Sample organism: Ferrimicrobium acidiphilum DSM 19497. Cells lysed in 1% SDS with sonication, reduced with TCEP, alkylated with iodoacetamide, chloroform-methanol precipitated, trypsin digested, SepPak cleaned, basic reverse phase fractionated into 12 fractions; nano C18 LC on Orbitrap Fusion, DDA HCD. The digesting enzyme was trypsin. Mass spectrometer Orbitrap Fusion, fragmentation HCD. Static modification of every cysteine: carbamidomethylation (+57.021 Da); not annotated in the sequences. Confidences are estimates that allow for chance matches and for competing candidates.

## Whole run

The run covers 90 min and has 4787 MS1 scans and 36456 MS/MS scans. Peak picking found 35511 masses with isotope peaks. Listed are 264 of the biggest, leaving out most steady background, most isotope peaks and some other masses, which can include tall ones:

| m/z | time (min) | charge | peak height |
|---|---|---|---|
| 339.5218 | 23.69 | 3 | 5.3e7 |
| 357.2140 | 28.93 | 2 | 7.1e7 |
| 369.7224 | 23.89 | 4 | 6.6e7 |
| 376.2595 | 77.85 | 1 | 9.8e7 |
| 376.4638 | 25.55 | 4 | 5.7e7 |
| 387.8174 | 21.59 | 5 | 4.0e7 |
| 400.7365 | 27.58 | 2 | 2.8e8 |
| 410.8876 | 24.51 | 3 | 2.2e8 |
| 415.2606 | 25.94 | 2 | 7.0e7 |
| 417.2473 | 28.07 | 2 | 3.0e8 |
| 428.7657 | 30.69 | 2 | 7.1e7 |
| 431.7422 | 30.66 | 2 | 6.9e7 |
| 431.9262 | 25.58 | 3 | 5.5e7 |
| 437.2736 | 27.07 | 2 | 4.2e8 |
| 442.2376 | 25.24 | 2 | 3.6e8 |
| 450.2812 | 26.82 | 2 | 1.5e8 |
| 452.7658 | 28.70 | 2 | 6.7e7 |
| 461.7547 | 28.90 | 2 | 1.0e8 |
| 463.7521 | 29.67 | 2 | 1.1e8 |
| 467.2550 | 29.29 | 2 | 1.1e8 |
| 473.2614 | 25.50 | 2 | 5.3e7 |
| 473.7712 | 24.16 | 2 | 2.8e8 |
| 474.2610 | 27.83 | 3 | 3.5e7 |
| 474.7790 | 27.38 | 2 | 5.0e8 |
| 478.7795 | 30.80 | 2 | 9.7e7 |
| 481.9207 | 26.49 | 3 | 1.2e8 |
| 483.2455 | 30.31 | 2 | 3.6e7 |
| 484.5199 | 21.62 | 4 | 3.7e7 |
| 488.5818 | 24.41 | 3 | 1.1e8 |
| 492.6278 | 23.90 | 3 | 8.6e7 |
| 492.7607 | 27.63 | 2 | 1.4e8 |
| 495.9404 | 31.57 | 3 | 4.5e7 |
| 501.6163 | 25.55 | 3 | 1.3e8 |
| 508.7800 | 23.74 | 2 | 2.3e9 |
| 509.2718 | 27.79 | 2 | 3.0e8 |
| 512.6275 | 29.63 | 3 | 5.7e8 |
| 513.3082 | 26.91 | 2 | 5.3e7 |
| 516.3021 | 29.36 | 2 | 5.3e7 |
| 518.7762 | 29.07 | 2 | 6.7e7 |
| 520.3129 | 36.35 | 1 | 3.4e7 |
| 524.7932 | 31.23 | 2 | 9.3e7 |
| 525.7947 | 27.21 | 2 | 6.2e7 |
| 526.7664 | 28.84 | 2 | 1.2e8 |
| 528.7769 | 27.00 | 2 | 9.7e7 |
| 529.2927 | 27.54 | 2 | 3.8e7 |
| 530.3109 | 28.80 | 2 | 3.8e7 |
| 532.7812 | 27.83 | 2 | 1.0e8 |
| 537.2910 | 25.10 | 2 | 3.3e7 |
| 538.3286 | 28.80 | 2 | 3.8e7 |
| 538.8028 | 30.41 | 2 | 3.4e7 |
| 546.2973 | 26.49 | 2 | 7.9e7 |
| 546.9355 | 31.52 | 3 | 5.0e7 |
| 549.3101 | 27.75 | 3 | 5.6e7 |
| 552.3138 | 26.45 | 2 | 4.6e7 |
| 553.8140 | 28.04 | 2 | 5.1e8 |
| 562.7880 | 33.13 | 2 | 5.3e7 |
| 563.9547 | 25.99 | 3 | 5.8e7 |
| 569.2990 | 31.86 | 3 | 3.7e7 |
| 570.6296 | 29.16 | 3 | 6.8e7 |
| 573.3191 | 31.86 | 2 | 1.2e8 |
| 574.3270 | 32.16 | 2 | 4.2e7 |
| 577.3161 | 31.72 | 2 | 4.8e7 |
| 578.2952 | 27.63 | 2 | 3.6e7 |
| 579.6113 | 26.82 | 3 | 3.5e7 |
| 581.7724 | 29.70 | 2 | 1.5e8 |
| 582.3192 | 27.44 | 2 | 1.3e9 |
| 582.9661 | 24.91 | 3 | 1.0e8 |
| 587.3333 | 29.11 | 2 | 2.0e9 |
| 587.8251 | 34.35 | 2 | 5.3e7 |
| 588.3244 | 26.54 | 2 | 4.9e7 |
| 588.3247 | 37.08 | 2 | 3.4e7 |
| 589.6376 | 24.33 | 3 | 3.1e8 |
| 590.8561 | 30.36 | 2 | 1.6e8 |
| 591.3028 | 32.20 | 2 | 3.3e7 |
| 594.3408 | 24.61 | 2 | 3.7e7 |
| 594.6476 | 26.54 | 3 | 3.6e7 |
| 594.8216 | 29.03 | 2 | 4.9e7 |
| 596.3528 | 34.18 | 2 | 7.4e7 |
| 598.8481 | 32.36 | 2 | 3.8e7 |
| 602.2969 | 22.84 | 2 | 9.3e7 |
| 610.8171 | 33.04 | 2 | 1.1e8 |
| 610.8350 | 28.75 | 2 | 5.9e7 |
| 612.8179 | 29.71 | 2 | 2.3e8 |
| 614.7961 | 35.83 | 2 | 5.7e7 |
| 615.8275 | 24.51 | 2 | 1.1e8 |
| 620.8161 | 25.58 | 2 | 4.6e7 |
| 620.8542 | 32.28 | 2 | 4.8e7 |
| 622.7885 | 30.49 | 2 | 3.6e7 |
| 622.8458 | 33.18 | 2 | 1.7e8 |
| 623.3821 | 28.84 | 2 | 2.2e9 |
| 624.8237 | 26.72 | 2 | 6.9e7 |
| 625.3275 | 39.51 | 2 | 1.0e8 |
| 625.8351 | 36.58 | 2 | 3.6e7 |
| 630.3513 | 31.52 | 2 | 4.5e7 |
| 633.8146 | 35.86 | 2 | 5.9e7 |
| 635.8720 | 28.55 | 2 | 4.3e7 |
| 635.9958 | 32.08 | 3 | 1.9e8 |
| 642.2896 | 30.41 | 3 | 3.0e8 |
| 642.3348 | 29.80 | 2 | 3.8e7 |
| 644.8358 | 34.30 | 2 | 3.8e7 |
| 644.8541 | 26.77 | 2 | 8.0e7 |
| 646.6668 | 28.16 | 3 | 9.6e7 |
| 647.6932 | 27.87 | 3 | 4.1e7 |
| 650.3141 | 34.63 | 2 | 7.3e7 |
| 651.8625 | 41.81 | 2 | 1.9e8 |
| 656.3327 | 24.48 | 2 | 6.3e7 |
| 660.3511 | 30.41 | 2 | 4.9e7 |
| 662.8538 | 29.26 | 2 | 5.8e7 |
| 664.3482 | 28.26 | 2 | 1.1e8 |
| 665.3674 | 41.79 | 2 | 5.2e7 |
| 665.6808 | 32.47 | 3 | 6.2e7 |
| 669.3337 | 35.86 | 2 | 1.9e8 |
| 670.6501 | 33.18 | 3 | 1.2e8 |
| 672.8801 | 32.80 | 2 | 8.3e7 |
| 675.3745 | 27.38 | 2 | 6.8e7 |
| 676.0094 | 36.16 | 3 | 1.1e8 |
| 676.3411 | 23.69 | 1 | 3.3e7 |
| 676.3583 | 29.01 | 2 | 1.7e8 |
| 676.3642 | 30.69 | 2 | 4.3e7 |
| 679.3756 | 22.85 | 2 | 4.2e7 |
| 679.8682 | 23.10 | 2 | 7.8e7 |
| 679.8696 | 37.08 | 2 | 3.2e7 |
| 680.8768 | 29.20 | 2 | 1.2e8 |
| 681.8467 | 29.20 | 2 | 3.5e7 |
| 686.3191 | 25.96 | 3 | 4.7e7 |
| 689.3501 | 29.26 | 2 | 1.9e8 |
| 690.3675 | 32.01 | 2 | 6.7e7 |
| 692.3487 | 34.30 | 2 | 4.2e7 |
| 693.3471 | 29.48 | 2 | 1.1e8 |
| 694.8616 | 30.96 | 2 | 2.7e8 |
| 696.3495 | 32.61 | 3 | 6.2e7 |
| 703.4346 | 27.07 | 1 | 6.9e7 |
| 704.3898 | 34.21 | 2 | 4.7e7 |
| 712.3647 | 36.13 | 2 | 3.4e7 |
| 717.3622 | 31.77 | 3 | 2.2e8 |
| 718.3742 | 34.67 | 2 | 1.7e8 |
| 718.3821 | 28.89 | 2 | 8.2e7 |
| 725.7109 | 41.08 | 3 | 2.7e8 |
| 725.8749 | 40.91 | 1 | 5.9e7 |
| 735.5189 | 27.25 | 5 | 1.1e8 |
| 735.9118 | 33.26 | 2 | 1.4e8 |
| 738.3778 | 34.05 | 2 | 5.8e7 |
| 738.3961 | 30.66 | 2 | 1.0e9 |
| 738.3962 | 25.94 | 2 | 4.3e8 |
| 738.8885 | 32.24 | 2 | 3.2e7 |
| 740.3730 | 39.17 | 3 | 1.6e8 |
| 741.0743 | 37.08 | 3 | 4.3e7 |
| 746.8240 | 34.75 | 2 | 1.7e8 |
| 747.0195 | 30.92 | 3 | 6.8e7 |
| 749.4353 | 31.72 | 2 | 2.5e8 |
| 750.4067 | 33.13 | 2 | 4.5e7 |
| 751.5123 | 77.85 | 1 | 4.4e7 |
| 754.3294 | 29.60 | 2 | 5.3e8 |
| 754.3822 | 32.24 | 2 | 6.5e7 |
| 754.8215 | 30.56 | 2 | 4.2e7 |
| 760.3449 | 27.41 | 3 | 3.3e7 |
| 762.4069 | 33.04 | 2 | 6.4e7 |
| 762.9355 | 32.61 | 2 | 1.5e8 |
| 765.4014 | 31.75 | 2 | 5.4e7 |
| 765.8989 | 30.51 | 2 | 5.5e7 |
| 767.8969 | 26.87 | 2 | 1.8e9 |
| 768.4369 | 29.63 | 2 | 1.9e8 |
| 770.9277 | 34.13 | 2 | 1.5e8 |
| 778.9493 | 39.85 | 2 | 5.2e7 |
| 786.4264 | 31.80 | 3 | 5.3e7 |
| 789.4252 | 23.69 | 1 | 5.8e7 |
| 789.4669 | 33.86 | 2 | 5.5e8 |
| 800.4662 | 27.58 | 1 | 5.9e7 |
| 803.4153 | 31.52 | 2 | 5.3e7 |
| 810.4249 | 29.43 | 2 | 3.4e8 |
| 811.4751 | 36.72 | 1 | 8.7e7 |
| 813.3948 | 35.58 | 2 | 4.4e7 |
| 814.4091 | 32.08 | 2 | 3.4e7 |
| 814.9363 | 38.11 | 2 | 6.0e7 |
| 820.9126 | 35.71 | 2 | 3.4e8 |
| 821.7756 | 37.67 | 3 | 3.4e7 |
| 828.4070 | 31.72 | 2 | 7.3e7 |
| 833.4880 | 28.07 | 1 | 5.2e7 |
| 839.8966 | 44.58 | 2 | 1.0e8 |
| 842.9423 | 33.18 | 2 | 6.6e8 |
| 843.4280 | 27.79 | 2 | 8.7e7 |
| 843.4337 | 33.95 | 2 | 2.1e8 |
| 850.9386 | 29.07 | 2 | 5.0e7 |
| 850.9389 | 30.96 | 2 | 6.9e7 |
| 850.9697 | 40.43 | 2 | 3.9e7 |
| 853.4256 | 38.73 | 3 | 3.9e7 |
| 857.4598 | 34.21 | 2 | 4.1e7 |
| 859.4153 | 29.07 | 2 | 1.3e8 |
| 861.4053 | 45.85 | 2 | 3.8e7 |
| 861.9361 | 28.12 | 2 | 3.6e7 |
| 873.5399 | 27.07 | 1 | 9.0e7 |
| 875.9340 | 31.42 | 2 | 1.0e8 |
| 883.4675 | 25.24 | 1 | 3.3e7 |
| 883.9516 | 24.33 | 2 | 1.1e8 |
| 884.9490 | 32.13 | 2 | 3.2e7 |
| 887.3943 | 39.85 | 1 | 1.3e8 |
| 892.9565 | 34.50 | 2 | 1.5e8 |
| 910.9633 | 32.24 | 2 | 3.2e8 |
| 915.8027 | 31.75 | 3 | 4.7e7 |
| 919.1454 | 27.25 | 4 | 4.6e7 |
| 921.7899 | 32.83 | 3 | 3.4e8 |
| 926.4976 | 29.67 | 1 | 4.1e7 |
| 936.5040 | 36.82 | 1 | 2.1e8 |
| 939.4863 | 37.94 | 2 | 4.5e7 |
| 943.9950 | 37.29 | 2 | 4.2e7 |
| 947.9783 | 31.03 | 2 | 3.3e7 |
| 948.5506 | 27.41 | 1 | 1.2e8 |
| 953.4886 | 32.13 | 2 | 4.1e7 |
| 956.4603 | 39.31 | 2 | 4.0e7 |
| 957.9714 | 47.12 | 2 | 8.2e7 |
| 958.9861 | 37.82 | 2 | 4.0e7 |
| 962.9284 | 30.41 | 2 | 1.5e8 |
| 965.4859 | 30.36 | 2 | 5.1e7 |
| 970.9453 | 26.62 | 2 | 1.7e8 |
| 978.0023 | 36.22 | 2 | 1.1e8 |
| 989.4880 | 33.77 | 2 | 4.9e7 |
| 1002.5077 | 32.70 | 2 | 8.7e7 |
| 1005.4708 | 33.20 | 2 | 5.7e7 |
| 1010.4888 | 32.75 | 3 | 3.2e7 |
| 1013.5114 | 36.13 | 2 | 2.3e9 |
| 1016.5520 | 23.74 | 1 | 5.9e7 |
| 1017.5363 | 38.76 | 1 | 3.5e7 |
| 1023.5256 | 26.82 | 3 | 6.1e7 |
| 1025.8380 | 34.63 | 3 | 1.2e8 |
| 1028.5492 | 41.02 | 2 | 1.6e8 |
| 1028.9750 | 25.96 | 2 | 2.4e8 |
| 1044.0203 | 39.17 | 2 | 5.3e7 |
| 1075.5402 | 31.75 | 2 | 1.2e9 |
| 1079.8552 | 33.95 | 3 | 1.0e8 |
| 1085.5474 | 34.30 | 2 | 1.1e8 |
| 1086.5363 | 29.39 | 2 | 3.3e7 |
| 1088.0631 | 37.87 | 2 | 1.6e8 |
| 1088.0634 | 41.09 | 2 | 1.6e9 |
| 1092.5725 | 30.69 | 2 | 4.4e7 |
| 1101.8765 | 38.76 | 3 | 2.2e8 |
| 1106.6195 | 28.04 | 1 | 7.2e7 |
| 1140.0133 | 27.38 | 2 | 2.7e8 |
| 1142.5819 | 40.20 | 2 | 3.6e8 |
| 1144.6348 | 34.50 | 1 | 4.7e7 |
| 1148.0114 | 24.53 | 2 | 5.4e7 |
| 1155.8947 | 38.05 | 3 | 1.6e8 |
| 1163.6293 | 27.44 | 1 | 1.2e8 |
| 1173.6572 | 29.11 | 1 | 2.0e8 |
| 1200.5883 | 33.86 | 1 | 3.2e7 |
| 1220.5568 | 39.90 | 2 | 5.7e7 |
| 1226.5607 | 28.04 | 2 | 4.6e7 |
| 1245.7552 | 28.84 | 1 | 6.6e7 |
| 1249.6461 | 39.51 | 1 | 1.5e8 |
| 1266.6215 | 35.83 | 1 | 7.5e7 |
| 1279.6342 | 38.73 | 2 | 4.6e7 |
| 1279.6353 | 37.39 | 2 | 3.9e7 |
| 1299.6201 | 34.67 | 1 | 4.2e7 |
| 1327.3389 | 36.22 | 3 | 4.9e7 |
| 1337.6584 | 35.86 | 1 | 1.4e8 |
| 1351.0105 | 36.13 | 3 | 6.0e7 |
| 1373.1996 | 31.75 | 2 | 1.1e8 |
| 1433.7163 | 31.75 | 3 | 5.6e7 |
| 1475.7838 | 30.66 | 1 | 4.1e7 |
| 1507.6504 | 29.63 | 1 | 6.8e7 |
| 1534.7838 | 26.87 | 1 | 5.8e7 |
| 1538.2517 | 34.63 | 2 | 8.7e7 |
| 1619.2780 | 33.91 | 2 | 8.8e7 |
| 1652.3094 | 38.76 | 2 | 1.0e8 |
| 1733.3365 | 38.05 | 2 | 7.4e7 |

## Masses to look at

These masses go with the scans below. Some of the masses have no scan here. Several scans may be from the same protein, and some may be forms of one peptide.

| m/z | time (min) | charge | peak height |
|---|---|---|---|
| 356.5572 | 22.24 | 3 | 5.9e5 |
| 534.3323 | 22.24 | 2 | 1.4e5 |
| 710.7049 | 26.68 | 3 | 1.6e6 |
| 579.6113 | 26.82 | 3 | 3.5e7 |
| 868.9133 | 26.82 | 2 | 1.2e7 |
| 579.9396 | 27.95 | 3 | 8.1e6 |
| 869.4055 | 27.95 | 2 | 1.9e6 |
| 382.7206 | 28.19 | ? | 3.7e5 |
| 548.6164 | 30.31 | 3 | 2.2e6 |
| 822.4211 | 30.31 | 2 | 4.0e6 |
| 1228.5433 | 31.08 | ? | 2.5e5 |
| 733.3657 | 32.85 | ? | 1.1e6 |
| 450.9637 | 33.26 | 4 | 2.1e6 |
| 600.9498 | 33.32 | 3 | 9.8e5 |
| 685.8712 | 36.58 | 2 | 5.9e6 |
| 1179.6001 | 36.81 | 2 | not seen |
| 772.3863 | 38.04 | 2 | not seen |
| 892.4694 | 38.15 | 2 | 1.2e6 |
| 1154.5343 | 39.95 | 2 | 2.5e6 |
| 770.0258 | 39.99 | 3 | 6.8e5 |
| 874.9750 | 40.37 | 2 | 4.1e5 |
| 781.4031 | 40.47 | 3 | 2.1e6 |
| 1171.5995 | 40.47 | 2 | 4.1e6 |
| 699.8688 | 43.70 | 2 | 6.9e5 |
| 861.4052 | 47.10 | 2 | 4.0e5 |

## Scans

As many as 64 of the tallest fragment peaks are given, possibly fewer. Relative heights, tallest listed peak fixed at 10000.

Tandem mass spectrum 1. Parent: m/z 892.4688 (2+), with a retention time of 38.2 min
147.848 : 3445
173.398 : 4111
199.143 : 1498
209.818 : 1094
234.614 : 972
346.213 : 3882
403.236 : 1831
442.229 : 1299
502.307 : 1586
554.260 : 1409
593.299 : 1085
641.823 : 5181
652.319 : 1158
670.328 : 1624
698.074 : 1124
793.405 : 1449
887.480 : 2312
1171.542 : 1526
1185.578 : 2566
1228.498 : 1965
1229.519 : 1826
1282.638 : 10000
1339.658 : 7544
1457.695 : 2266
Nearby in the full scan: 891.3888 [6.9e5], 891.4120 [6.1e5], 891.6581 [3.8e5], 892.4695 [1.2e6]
Interpretation: VVFVGPPPEAIEVMGDK
Confidence: 0.90
Alternative assignments: none found
Source protein: biotin carboxylase (accA1, A0A0D8FYI1)
Marked peaks:
199.143 b2
346.213 b3
403.236 int(VFVG)
502.307 b5
593.299 y11++
641.823 y12++
670.328 y13++
793.405 y15++
1185.578 y11
1282.638 y12
1339.658 y13

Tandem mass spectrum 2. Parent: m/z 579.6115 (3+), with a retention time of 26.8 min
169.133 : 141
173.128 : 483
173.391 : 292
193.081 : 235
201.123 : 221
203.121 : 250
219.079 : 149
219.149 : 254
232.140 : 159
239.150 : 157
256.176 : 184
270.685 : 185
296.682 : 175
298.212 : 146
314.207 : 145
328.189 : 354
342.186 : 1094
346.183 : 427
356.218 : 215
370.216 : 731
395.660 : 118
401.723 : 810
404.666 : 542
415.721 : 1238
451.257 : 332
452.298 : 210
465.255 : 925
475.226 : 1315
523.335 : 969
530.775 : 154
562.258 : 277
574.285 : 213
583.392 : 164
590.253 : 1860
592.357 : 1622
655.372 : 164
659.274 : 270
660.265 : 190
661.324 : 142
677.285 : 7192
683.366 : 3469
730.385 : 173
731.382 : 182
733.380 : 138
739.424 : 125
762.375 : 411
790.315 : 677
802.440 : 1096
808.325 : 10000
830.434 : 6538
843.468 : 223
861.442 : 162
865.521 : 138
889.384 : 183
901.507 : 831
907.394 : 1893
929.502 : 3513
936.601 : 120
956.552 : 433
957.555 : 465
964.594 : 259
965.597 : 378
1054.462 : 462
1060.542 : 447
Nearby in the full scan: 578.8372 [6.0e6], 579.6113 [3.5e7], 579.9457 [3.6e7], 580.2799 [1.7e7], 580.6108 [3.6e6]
Interpretation: VRPVACFVMSDENGR
Confidence: 0.99
Alternative assignments: none found
Source protein: Inorganic pyrophosphatase (ppa, A0A0D8FST2)
Marked peaks:
219.079 int(MS)
232.140 y2
239.150 b2-NH3
256.176 b2
342.186 b6++
346.183 y3
395.660 y7-H2O++
404.666 y7++
415.721 b7++
452.298 b4
465.255 b8++
475.226 y4
523.335 b5
530.775 b9++
574.285 b10++
590.253 y5
655.372 a6
659.274 y6-H2O
660.265 y6-NH3
677.285 y6
683.366 b6
790.315 y7-H2O
802.440 a7
808.325 y7
830.434 b7
889.384 y8-H2O
901.507 a8
907.394 y8
929.502 b8
1054.462 y9
1060.542 b9

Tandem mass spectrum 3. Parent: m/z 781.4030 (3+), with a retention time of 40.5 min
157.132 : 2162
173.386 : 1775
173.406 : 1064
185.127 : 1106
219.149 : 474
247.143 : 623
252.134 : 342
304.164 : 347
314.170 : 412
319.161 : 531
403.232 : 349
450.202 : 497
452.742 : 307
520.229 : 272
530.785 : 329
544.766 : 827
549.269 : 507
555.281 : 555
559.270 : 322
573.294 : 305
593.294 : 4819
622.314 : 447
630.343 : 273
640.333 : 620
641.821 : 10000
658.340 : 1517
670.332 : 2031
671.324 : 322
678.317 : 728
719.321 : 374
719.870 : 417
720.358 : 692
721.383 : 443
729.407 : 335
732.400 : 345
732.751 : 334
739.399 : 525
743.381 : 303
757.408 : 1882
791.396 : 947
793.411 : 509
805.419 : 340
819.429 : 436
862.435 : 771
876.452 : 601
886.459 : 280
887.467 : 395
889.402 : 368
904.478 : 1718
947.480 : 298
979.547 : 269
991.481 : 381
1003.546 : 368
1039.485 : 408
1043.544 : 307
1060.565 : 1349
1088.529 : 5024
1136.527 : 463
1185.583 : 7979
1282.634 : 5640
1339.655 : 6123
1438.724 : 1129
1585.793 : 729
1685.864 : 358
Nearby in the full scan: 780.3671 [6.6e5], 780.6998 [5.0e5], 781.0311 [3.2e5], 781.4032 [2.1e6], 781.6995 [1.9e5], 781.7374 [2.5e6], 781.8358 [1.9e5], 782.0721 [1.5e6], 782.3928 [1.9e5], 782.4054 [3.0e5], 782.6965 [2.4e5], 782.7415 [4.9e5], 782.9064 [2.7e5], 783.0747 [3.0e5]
Against scan 1, the neutral mass is about 558.26 Da heavier. Shared peaks include that scan's y11, y11++, y12, y12++, y13 and y13++. Moved by the same mass: scan 1's b2 to 757.408 (b8 here), b3 to 904.478 (b9 here), b5 to 1060.565 (b11 here).
Interpretation: AIESTGVVFVGPPPEAIEVMGDK
Confidence: 0.99
Alternative assignments: none found
Source protein: biotin carboxylase (accA1, A0A0D8FYI1)
Marked peaks:
157.132 a2
185.127 b2
219.149 int(VF-CO)
247.143 int(VF)
252.134 int(GPP)
304.164 int(FVG)
314.170 b3
319.161 y3
403.232 int(GVVF)
450.202 y4
544.766 y10++
549.269 y5
559.270 b6
593.294 y11++
630.343 a7
640.333 b7-H2O
641.821 y12++
658.340 b7
670.332 y13++
678.317 y6
719.870 y14++
739.399 b8-H2O
757.408 b8
791.396 y7
862.435 y8
886.459 b9-H2O
904.478 b9
991.481 y9
1003.546 b10
1060.565 b11
1088.529 y10
1185.583 y11
1282.634 y12
1339.655 y13
1438.724 y14
1585.793 y15

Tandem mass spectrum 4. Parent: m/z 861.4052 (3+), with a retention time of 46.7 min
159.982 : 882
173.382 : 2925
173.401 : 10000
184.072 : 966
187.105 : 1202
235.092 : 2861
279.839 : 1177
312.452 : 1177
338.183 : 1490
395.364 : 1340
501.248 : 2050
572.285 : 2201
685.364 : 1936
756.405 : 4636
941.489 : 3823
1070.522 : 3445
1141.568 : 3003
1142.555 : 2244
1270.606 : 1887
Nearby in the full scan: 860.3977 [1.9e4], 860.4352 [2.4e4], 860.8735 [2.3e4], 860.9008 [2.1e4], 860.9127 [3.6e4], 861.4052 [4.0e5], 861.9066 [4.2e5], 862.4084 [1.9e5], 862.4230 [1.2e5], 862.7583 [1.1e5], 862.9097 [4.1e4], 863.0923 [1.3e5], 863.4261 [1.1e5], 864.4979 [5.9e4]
Interpretation: unknown

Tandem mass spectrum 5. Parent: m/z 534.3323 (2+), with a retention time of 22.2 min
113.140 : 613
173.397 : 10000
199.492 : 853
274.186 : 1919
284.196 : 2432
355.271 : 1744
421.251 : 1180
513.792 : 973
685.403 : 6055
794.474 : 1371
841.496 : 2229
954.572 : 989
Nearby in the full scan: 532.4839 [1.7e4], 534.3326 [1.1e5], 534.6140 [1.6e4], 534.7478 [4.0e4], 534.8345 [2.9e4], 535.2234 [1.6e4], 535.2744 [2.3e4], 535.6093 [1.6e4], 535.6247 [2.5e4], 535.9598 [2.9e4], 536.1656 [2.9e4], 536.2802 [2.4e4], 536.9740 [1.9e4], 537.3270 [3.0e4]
Interpretation: ILGVPAKDVR
Confidence: 0.99
Alternative assignments: none found
Source protein: Inorganic pyrophosphatase (ppa, A0A0D8FST2)
Marked peaks:
274.186 y2
284.196 b3
421.251 y8++
685.403 y6
794.474 b8
841.496 y8
954.572 y9

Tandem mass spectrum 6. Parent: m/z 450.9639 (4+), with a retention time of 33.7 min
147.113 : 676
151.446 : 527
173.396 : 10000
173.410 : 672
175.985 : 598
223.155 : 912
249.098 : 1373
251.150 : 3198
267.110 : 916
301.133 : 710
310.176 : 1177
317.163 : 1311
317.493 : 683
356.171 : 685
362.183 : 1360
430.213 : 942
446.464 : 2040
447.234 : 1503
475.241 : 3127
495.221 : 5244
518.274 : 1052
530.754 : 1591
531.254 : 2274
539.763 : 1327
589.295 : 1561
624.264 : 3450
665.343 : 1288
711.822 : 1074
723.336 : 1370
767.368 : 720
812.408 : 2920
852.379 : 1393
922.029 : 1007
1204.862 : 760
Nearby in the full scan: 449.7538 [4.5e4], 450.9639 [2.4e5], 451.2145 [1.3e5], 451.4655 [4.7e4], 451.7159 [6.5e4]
Interpretation: HLQ(deam)DEVEHFFAHYK
Confidence: 0.90
Alternative assignments: none found
Source protein: Inorganic pyrophosphatase (ppa, A0A0D8FST2)
Marked peaks:
147.113 y1
223.155 a2
249.098 int(EH-H2O)
251.150 b2
267.110 int(EH)
301.133 int(HY)
310.176 y2
317.163 y7+++
356.171 y11++++
362.183 b3-H2O
430.213 y3-NH3
446.464 prec-H2O++++
447.234 y3
475.241 y7++
495.221 b4
518.274 y4
530.754 y8-H2O++
531.254 y8-NH3++
539.763 y8++
589.295 y9++
624.264 b5
665.343 y5
723.336 b6
812.408 y6
852.379 b7

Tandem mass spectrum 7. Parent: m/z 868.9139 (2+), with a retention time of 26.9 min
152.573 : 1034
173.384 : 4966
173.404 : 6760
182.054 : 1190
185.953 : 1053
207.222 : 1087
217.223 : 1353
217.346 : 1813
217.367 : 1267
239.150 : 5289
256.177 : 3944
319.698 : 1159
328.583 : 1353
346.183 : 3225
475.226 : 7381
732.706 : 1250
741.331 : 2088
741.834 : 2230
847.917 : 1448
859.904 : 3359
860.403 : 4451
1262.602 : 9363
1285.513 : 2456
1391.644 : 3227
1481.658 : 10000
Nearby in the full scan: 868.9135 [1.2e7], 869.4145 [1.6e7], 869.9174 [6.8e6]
The same neutral mass as scan 2, in a different charge state and at about the same time. The peaks in common include scan 2's b2, y3 and y4.
Interpretation: VRPVACFVMSDENGR
Confidence: 0.90
Alternative assignments: none found
Source protein: Inorganic pyrophosphatase (ppa, A0A0D8FST2)
Marked peaks:
239.150 b2-NH3
256.177 b2
346.183 y3
475.226 y4
741.331 y13++
741.834 y13++ M+1
859.904 prec-H2O++
860.403 prec-NH3++
1262.602 b11
1391.644 b12
1481.658 y13

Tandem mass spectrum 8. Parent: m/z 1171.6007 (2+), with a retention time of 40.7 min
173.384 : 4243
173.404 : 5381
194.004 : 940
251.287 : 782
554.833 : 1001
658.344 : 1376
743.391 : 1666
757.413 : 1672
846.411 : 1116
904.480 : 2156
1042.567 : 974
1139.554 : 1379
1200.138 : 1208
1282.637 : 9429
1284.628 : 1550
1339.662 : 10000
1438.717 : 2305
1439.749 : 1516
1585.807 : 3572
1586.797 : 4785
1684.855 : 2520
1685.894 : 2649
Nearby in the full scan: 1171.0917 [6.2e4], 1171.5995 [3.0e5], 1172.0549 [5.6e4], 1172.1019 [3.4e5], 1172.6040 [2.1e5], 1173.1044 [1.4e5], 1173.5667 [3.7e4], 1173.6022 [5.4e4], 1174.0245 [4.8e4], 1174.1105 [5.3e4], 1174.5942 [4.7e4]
The same neutral mass as scan 3, in a different charge state and at about the same time. The peaks in common include that scan's b7, b8, b9, y12, y13, y14 and y15.
Interpretation: AIESTGVVFVGPPPEAIEVMGDK
Confidence: 0.60
Alternative assignments: none found
Source protein: biotin carboxylase (accA1, A0A0D8FYI1), if the peptide is right
Marked peaks:
658.344 b7
757.413 b8
904.480 b9
1042.567 b11-H2O
1282.637 y12
1339.662 y13
1438.717 y14
1585.807 y15
1586.797 y15 M+1
1684.855 y16

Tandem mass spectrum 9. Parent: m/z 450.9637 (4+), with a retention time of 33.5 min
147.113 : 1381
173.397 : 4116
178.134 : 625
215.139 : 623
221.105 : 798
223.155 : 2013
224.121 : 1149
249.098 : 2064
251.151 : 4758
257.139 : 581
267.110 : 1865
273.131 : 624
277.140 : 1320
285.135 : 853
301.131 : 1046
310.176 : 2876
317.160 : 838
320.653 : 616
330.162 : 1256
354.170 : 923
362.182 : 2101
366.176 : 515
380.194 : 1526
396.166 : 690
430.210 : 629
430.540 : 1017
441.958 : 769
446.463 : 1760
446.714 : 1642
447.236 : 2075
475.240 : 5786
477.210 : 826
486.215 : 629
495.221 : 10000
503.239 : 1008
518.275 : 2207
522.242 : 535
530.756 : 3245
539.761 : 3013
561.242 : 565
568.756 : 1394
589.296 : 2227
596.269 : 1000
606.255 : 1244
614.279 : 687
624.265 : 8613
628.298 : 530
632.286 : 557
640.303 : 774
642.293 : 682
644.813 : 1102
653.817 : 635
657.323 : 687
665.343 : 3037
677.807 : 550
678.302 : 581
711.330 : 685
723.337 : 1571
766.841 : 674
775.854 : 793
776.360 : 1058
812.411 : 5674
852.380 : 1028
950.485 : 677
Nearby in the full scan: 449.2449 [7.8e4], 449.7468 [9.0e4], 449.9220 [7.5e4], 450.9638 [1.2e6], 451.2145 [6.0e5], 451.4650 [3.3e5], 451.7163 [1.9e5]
Same precursor as scan 6 and at about the same time. Shared peaks include scan 6's y3, y4, y5, y6, y7++, y7+++, y8++ and y9++.
Interpretation: HLQ(deam)DEVEHFFAHYK
Confidence: 0.99
Alternative assignments: none found
Source protein: Inorganic pyrophosphatase (ppa, A0A0D8FST2)
Marked peaks:
147.113 y1
223.155 a2
224.121 y3++
249.098 int(EH-H2O)
251.151 b2
257.139 int(HF-CO)
267.110 int(EH)
285.135 int(HF)
301.131 int(HY)
310.176 y2
317.160 y7+++
362.182 b3-H2O
366.176 int(VEH)
380.194 b3
430.210 y3-NH3
446.463 prec-H2O++++
446.714 prec-NH3++++
447.236 y3
475.240 y7++
477.210 b4-H2O
486.215 b8-H2O++
495.221 b4
503.239 int(HFFA)
518.275 y4
530.756 y8-H2O++
539.761 y8++
568.756 b9++
589.296 y9++
596.269 a5
606.255 b5-H2O
624.265 b5
642.293 b10++
644.813 y10-H2O++
653.817 y10++
665.343 y5
677.807 b11++
711.330 y11++
723.337 b6
766.841 y12-H2O++
775.854 y12++
776.360 y12++ M+1
812.411 y6
852.380 b7

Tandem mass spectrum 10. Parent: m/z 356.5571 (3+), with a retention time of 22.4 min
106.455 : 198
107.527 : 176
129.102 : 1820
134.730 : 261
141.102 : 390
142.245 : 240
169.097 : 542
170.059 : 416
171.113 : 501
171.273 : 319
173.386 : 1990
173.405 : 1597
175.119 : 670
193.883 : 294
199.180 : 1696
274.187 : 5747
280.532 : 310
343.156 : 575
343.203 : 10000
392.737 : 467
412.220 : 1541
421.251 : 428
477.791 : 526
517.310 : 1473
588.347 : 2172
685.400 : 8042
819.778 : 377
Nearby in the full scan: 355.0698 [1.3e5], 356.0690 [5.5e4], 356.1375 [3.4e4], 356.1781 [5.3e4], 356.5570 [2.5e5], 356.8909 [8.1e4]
Same neutral mass as scan 5, at another charge and at about the same time. Shared peaks include that scan's y2, y6 and y8++.
Interpretation: ILGVPAKDVR
Confidence: 0.99
Alternative assignments: none found
Source protein: Inorganic pyrophosphatase (ppa, A0A0D8FST2)
Marked peaks:
141.102 int(PA-CO)
169.097 int(PA)
171.113 int(LG)
175.119 y1
199.180 a2
274.187 y2
343.203 y6++
392.737 y7++
412.220 int(PAKD)
421.251 y8++
477.791 y9++
517.310 y4
588.347 y5
685.400 y6

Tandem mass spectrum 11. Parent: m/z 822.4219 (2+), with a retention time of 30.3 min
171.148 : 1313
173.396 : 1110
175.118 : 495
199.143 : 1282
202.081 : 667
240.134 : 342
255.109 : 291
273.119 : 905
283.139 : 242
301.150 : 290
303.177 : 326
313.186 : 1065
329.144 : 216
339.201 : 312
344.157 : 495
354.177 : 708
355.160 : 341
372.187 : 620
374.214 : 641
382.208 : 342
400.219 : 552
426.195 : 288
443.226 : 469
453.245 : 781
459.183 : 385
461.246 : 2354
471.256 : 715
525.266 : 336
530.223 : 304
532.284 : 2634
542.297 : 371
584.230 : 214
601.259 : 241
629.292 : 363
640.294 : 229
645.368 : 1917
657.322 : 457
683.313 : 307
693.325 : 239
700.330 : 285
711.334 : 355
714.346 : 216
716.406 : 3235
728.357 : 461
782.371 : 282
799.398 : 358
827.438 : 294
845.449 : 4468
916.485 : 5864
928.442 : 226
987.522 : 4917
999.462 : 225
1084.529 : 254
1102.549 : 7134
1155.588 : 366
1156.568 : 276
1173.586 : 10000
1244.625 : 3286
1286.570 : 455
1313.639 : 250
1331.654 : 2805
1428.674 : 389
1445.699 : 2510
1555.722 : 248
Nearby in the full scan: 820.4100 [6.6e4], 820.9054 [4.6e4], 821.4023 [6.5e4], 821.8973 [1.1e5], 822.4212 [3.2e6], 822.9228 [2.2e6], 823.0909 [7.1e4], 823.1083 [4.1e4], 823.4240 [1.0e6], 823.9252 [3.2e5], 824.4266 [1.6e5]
Interpretation: VVNSAADAAEALASAQR
Confidence: 0.99
Alternative assignments: none found
Source protein: biotin carboxylase (accA1, A0A0D8FYI1)
Marked peaks:
171.148 a2
175.118 y1
199.143 b2
202.081 int(NS)
255.109 int(NSA-H2O)
273.119 int(NSA)
283.139 int(VNS-H2O)
301.150 int(VNS)
303.177 y2
313.186 b3
329.144 int(AADA)
344.157 int(NSAA)
372.187 int(VNSA)
374.214 y3
382.208 b4-H2O
400.219 b4
453.245 b5-H2O
461.246 y4
471.256 b5
525.266 b6-NH3
532.284 y5
542.297 b6
640.294 b7-NH3
645.368 y6
657.322 b7
711.334 b8-NH3
714.346 y15-H2O++
716.406 y7
728.357 b8
782.371 b9-NH3
799.398 b9
827.438 y8-H2O
845.449 y8
916.485 y9
928.442 b10
987.522 y10
1084.529 y11-H2O
1102.549 y11
1156.568 y12-NH3
1173.586 y12
1244.625 y13
1313.639 y14-H2O
1331.654 y14
1428.674 y15-NH3
1445.699 y15

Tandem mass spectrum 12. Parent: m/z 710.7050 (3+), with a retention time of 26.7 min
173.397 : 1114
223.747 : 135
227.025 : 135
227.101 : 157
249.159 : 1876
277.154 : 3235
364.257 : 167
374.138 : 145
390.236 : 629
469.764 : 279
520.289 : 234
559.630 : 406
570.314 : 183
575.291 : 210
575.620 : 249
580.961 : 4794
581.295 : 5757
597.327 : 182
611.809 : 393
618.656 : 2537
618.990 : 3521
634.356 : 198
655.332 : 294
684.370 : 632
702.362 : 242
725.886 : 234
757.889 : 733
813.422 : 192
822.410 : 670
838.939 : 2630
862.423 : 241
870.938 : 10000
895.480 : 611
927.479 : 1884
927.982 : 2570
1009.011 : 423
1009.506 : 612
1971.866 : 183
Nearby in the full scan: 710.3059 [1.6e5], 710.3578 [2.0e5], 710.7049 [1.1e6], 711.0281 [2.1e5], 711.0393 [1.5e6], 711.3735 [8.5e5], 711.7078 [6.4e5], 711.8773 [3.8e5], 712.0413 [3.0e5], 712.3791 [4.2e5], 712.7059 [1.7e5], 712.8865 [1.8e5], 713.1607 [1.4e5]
Interpretation: LYLPEM(ox)TQVTPTRPNPTR
Confidence: 0.99
Alternative assignments: none found
Source protein: biotin carboxylase (accA1, A0A0D8FYI1)
Marked peaks:
227.101 int(PE)
249.159 a2
277.154 b2
374.138 int(PEM(ox))
390.236 b3
469.764 y8++
520.289 y9++
580.961 y15+++
581.295 y15+++ M+1
618.656 y16+++
618.990 y16+++ M+1
684.370 y12++
725.886 y13-CH4SO++
757.889 y13++
813.422 b14-H2O++
822.410 y14++
838.939 y15-CH4SO++
862.423 y15-NH3++
870.938 y15++
895.480 y16-CH4SO++
927.479 y16++
927.982 b16++
1009.011 y17++
1009.506 y17++ M+1

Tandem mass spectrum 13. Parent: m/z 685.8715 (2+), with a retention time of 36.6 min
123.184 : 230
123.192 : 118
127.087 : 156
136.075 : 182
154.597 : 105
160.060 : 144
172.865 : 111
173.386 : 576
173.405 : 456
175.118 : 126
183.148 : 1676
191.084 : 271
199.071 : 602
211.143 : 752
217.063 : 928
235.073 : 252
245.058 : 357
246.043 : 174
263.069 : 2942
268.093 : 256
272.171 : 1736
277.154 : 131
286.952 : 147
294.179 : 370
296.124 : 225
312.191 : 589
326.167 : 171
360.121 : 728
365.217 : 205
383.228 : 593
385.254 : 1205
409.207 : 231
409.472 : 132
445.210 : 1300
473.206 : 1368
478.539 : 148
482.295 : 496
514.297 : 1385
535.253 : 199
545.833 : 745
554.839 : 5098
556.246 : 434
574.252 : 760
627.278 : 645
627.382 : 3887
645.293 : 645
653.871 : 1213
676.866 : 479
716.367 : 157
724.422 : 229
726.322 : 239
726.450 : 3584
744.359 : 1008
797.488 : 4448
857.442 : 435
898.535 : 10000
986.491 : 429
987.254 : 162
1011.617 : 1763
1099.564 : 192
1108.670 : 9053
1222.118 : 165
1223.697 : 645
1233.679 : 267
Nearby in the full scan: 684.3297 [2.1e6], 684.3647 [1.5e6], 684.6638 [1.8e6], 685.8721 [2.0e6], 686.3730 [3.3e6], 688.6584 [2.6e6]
Interpretation: M(ox)DPITAVIEIPR
Confidence: 0.99
Alternative assignments: none found
Source protein: Inorganic pyrophosphatase (ppa, A0A0D8FST2)
Marked peaks:
175.118 y1
183.148 int(PI-CO)
199.071 b2-CH4SO
211.143 int(PI)
235.073 a2
245.058 b2-H2O
263.069 b2
272.171 y2
294.179 int(PIT-H2O)
296.124 b3-CH4SO
312.191 int(PIT)
360.121 b3
383.228 int(PITA)
385.254 y3
409.207 b4-CH4SO
445.210 a4
473.206 b4
482.295 int(PITAV)
514.297 y4
545.833 y10-H2O++
554.839 y10++
556.246 b5-H2O
574.252 b5
627.278 b6-H2O
627.382 y5
645.293 b6
653.871 prec-CH4SO++
676.866 prec-H2O++
716.367 a7
726.450 y6
744.359 b7
797.488 y7
857.442 b8
898.535 y8
986.491 b9
1011.617 y9
1099.564 b10
1108.670 y10
1223.697 y11

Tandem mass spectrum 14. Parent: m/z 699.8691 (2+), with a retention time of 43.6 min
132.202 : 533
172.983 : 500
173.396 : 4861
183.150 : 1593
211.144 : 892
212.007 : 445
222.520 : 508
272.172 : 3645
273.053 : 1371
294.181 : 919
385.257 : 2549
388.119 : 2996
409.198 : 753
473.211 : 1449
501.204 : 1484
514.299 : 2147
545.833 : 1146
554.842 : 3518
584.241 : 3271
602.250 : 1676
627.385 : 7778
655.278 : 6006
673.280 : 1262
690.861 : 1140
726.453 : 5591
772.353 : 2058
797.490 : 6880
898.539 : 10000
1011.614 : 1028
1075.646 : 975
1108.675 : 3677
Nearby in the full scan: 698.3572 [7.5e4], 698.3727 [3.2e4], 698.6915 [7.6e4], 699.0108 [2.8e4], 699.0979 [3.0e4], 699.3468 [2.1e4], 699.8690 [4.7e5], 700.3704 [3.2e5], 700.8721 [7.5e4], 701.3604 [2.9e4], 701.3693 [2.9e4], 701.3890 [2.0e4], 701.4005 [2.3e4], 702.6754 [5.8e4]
Against scan 13, this peptide measures about 28.00 Da heavier. The peaks in common include scan 13's y4, y5, y6, y7, y8, y9, y10 and y10++. Shifted by that mass: scan 13's b3 to 388.119, b4 to 501.204, b5 to 602.250, b7 to 772.353.
Interpretation: (fo)-M(ox)DPITAVIEIPR
Confidence: 0.90
Alternative assignments: none found
Source protein: Inorganic pyrophosphatase (ppa, A0A0D8FST2)
Marked peaks:
183.150 int(PI-CO)
211.144 int(PI)
272.172 y2
273.053 b2-H2O
385.257 y3
388.119 b3
473.211 a4
501.204 b4
514.299 y4
545.833 y10-H2O++
554.842 y10++
584.241 b5-H2O
602.250 b5
627.385 y5
655.278 b6-H2O
690.861 prec-H2O++
726.453 y6
772.353 b7
797.490 y7
898.539 y8
1011.614 y9
1108.675 y10

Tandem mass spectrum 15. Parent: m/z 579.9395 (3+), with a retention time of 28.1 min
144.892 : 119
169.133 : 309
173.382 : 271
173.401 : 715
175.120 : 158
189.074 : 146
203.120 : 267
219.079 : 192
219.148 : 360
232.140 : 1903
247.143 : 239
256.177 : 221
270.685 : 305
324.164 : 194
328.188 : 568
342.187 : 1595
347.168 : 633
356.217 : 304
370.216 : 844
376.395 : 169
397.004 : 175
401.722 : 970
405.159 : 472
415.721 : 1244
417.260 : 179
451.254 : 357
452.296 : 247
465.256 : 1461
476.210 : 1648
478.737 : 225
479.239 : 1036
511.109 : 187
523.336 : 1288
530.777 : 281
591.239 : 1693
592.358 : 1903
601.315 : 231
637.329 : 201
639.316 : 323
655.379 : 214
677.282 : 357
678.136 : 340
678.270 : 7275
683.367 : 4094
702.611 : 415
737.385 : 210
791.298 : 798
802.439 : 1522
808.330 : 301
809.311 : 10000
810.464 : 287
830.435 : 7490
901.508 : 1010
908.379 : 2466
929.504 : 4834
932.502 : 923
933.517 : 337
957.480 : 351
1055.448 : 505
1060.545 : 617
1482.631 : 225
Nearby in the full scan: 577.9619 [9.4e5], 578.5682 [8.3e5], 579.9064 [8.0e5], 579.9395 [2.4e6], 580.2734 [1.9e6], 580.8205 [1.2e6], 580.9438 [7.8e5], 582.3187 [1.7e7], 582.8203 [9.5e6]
Relative to scan 7, this peptide measures about 0.98 Da heavier. Shared peaks include that scan's b2. Moved by the same mass: that scan's y3 to 347.168, y4 to 476.210, y13 to 1482.631.
Interpretation: VRPVACFVMSDEN(deam)GR
Confidence: 0.99
Alternative assignments: none found
Source protein: Inorganic pyrophosphatase (ppa, A0A0D8FST2)
Marked peaks:
175.120 y1
219.079 int(MS)
219.148 int(FV-CO)
232.140 y2
247.143 int(FV)
256.177 b2
342.187 b6++
347.168 y3
405.159 y7++
415.721 b7++
452.296 b4
465.256 b8++
476.210 y4
523.336 b5
530.777 b9++
591.239 y5
678.270 y6
683.367 b6
791.298 y7-H2O
802.439 a7
809.311 y7
830.435 b7
901.508 a8
908.379 y8
929.504 b8
1055.448 y9
1060.545 b9
1482.631 y13

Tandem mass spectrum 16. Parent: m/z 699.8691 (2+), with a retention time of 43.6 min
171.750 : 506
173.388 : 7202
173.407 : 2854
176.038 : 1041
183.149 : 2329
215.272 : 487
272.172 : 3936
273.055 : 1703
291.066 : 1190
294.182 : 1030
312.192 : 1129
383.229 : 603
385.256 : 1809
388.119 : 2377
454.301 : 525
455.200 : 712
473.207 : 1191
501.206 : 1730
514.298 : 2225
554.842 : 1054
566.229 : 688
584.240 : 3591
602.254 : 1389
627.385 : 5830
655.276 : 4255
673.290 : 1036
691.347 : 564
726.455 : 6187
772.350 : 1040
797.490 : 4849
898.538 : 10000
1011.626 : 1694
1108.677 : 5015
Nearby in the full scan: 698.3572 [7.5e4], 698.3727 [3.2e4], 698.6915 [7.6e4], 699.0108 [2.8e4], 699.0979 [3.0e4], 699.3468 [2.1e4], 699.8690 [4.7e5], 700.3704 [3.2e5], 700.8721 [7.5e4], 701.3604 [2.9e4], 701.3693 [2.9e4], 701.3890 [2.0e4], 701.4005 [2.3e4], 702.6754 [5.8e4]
The same precursor as scan 14 and at about the same time. Recurring here: that scan's y4, y5, y6, y7, y8, y9, y10 and y10++.
Interpretation: (fo)-M(ox)DPITAVIEIPR
Confidence: 0.90
Alternative assignments: none found
Source protein: Inorganic pyrophosphatase (ppa, A0A0D8FST2)
Marked peaks:
176.038 b1
272.172 y2
273.055 b2-H2O
291.066 b2
294.182 int(PIT-H2O)
312.192 int(PIT)
383.229 int(PITA)
385.256 y3
388.119 b3
473.207 a4
501.206 b4
514.298 y4
554.842 y10++
584.240 b5-H2O
602.254 b5
627.385 y5
655.276 b6-H2O
673.290 b6
726.455 y6
772.350 b7
797.490 y7
898.538 y8
1011.626 y9
1108.677 y10

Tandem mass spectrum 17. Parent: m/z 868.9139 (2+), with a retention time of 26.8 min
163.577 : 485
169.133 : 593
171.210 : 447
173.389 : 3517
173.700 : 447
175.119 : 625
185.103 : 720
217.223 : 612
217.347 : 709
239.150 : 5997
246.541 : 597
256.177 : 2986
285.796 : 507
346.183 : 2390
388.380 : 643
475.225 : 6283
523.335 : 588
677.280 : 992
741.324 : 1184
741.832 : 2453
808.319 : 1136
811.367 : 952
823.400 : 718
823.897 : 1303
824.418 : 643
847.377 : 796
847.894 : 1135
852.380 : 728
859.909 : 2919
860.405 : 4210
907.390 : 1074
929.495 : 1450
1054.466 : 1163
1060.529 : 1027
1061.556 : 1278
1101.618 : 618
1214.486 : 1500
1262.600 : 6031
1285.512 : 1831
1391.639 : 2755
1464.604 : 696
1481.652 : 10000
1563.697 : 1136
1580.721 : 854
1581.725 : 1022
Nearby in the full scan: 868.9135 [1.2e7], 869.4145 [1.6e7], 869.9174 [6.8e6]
The same precursor as scan 7 and at about the same time. Recurring here: scan 7's b2, b11, b12, y3, y4, y13 and y13++.
Interpretation: VRPVACFVMSDENGR
Confidence: 0.99
Alternative assignments: none found
Source protein: Inorganic pyrophosphatase (ppa, A0A0D8FST2)
Marked peaks:
175.119 y1
239.150 b2-NH3
256.177 b2
346.183 y3
475.225 y4
523.335 b5
677.280 y6
741.324 y13++
808.319 y7
859.909 prec-H2O++
860.405 prec-NH3++
907.390 y8
929.495 b8
1054.466 y9
1060.529 b9
1214.486 y10
1262.600 b11
1285.512 y11
1391.639 b12
1464.604 y13-NH3
1481.652 y13

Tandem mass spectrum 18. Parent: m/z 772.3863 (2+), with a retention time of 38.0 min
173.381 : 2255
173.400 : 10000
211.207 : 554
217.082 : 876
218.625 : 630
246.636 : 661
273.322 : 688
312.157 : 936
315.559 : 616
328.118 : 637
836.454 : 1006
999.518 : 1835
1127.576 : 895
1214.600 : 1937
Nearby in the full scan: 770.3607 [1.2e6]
Interpretation: DTISQYYDNLIAK
Confidence: 0.90
Alternative assignments: none found
Source protein: biotin carboxylase (accA1, A0A0D8FYI1)
Marked peaks:
217.082 b2
312.157 b3-H2O
836.454 y7
999.518 y8
1127.576 y9
1214.600 y10

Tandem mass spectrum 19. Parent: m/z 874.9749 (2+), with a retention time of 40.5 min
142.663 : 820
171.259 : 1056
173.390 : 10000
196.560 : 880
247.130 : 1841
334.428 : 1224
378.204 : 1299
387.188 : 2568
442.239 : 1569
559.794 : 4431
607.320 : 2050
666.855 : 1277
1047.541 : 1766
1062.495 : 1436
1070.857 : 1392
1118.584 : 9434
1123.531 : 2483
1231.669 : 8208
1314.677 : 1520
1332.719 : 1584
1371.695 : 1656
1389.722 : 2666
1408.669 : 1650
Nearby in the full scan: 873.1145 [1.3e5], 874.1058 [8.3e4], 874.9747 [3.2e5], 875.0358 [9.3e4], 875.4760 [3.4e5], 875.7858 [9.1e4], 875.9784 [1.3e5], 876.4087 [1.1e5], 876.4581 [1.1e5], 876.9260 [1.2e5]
Interpretation: LQVEHPITEAITGLDL
Confidence: 0.90
Alternative assignments: none found
Source protein: biotin carboxylase (accA1, A0A0D8FYI1)
Marked peaks:
247.130 y2
387.188 int(TGLD)
559.794 b10++
607.320 b5
666.855 b12++
1047.541 b9
1118.584 b10
1231.669 b11
1332.719 b12
1389.722 b13

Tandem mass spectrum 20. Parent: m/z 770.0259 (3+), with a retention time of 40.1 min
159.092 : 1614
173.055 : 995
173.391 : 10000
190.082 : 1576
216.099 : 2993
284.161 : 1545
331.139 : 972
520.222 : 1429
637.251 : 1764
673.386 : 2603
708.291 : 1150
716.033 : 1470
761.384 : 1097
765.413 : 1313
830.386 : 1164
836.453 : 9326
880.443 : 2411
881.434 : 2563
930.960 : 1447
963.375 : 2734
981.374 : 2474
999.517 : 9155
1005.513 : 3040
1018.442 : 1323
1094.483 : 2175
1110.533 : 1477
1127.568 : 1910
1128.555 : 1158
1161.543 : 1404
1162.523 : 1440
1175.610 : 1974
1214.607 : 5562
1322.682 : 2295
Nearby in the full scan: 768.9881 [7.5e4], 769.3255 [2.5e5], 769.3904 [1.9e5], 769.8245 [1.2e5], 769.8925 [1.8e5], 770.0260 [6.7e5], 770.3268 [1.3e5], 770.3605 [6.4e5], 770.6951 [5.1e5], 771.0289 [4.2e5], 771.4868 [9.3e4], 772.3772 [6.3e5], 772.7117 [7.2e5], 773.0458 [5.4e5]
Compared with scan 18, this peptide measures about 764.30 Da heavier. Shared peaks include that scan's y7, y8, y9 and y10. Moved by the same mass: scan 18's b2 to 981.374 (b10 here).
Interpretation: TDAGYEAGDTISQYYDNLIAK
Confidence: 0.90
Alternative assignments: none found
Source protein: biotin carboxylase (accA1, A0A0D8FYI1)
Marked peaks:
173.055 int(GD)
216.099 int(SQ)
637.251 b6
673.386 y6
708.291 b7
836.453 y7
963.375 b10-H2O
981.374 b10
999.517 y8
1094.483 b11
1110.533 y9-NH3
1127.568 y9
1214.607 y10

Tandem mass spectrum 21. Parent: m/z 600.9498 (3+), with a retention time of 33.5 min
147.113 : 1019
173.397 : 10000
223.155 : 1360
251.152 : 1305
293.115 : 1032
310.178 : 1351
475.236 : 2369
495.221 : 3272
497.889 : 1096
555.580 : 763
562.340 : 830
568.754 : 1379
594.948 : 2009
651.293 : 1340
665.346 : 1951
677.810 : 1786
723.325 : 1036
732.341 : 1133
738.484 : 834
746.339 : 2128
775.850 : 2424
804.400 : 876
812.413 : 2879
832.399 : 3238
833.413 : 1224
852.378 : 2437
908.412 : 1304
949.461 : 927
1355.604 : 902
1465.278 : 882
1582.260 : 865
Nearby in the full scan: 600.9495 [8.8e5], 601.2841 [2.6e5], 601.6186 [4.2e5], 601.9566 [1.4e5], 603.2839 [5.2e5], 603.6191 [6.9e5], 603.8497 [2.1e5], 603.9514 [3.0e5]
Same neutral mass as scan 6, at another charge and at about the same time. Shared peaks include that scan's b4, b6, b7, y1, y2, y5, y6 and y7++.
Interpretation: HLQ(deam)DEVEHFFAHYK
Confidence: 0.95
Alternative assignments: none found
Source protein: Inorganic pyrophosphatase (ppa, A0A0D8FST2)
Marked peaks:
147.113 y1
223.155 a2
251.152 b2
310.178 y2
475.236 y7++
495.221 b4
568.754 b9++
594.948 prec-H2O+++
665.346 y5
677.810 b11++
723.325 b6
746.339 b12++
775.850 y12++
812.413 y6
832.399 y13++
852.378 b7
949.461 y7

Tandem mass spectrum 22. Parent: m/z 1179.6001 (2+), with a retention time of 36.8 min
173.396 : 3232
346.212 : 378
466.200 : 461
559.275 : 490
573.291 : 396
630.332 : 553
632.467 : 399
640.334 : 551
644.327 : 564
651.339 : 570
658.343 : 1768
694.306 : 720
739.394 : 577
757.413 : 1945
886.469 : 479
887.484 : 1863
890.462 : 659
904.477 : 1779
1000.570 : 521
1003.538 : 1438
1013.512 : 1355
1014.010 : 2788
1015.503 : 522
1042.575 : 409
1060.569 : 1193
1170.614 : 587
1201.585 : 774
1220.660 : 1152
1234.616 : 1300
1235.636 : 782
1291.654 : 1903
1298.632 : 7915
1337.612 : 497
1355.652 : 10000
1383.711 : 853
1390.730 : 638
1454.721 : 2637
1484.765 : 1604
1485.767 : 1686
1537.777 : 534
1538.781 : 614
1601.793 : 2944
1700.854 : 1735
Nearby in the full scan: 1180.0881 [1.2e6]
Relative to scan 3, the neutral mass is about 16.00 Da heavier. Recurring here: that scan's b6, b7, b8, b9, b10 and b11. Shifted by that mass: that scan's y4 to 466.200, y6 to 694.306, y11 to 1201.585, y12 to 1298.632, y13 to 1355.652.
Interpretation: AIESTGVVFVGPPPEAIEVM(ox)GDK
Confidence: 0.90
Alternative assignments: none found
Source protein: biotin carboxylase (accA1, A0A0D8FYI1)
Marked peaks:
346.212 int(VVF)
466.200 y4
559.275 b6
640.334 b7-H2O
658.343 b7
694.306 y6
739.394 b8-H2O
757.413 b8
886.469 b9-H2O
904.477 b9
1003.538 b10
1014.010 y20-H2O++
1042.575 b11-H2O
1060.569 b11
1170.614 prec-H2O++
1201.585 y11
1291.654 y13-CH4SO
1298.632 y12
1355.652 y13
1390.730 y14-CH4SO
1454.721 y14
1601.793 y15
1700.854 y16

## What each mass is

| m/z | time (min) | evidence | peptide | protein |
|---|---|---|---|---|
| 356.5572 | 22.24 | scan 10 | ILGVPAKDVR | ppa |
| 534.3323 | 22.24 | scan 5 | ILGVPAKDVR | ppa |
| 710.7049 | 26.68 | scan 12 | LYLPEM(ox)TQVTPTRPNPTR | accA1 |
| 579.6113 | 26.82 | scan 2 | VRPVACFVMSDENGR | ppa |
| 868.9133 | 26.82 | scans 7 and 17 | VRPVACFVMSDENGR | ppa |
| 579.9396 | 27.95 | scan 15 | VRPVACFVMSDEN(deam)GR | ppa |
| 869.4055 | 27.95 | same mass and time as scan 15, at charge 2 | VRPVACFVMSDEN(deam)GR | ppa |
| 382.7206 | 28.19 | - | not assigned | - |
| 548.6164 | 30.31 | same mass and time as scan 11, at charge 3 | VVNSAADAAEALASAQR | accA1 |
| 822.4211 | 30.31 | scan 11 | VVNSAADAAEALASAQR | accA1 |
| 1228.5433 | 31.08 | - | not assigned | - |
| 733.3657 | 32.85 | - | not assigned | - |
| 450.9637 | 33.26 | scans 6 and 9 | HLQ(deam)DEVEHFFAHYK | ppa |
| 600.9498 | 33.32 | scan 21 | HLQ(deam)DEVEHFFAHYK | ppa |
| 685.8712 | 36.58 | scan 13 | M(ox)DPITAVIEIPR | ppa |
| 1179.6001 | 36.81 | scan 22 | AIESTGVVFVGPPPEAIEVM(ox)GDK | accA1 |
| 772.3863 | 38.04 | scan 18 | DTISQYYDNLIAK | accA1 |
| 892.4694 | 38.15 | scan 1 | VVFVGPPPEAIEVMGDK | accA1 |
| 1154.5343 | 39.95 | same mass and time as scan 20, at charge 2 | TDAGYEAGDTISQYYDNLIAK | accA1 |
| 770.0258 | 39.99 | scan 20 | TDAGYEAGDTISQYYDNLIAK | accA1 |
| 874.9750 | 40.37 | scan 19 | LQVEHPITEAITGLDL | accA1 |
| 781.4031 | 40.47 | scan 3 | AIESTGVVFVGPPPEAIEVMGDK | accA1 |
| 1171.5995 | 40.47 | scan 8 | AIESTGVVFVGPPPEAIEVMGDK (uncertain) | accA1, if the peptide is right |
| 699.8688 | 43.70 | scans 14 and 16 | (fo)-M(ox)DPITAVIEIPR | ppa |
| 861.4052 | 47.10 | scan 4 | not assigned | - |

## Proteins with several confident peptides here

- Scans 1, 3, 11, 12, 18, 19, 20 and 22: 7 peptides of biotin carboxylase (accA1, A0A0D8FYI1). These scans cover residues 94-116, 170-186, 292-307, 368-388 and 481-498 of its 589 residues. Scan 8 may belong here too.
- Scans 2, 5, 6, 7, 9, 10, 13, 14, 15, 16, 17 and 21: 4 peptides of Inorganic pyrophosphatase (ppa, A0A0D8FST2). These scans cover residues 1-12, 75-89, 93-102 and 115-128 of its 160 residues.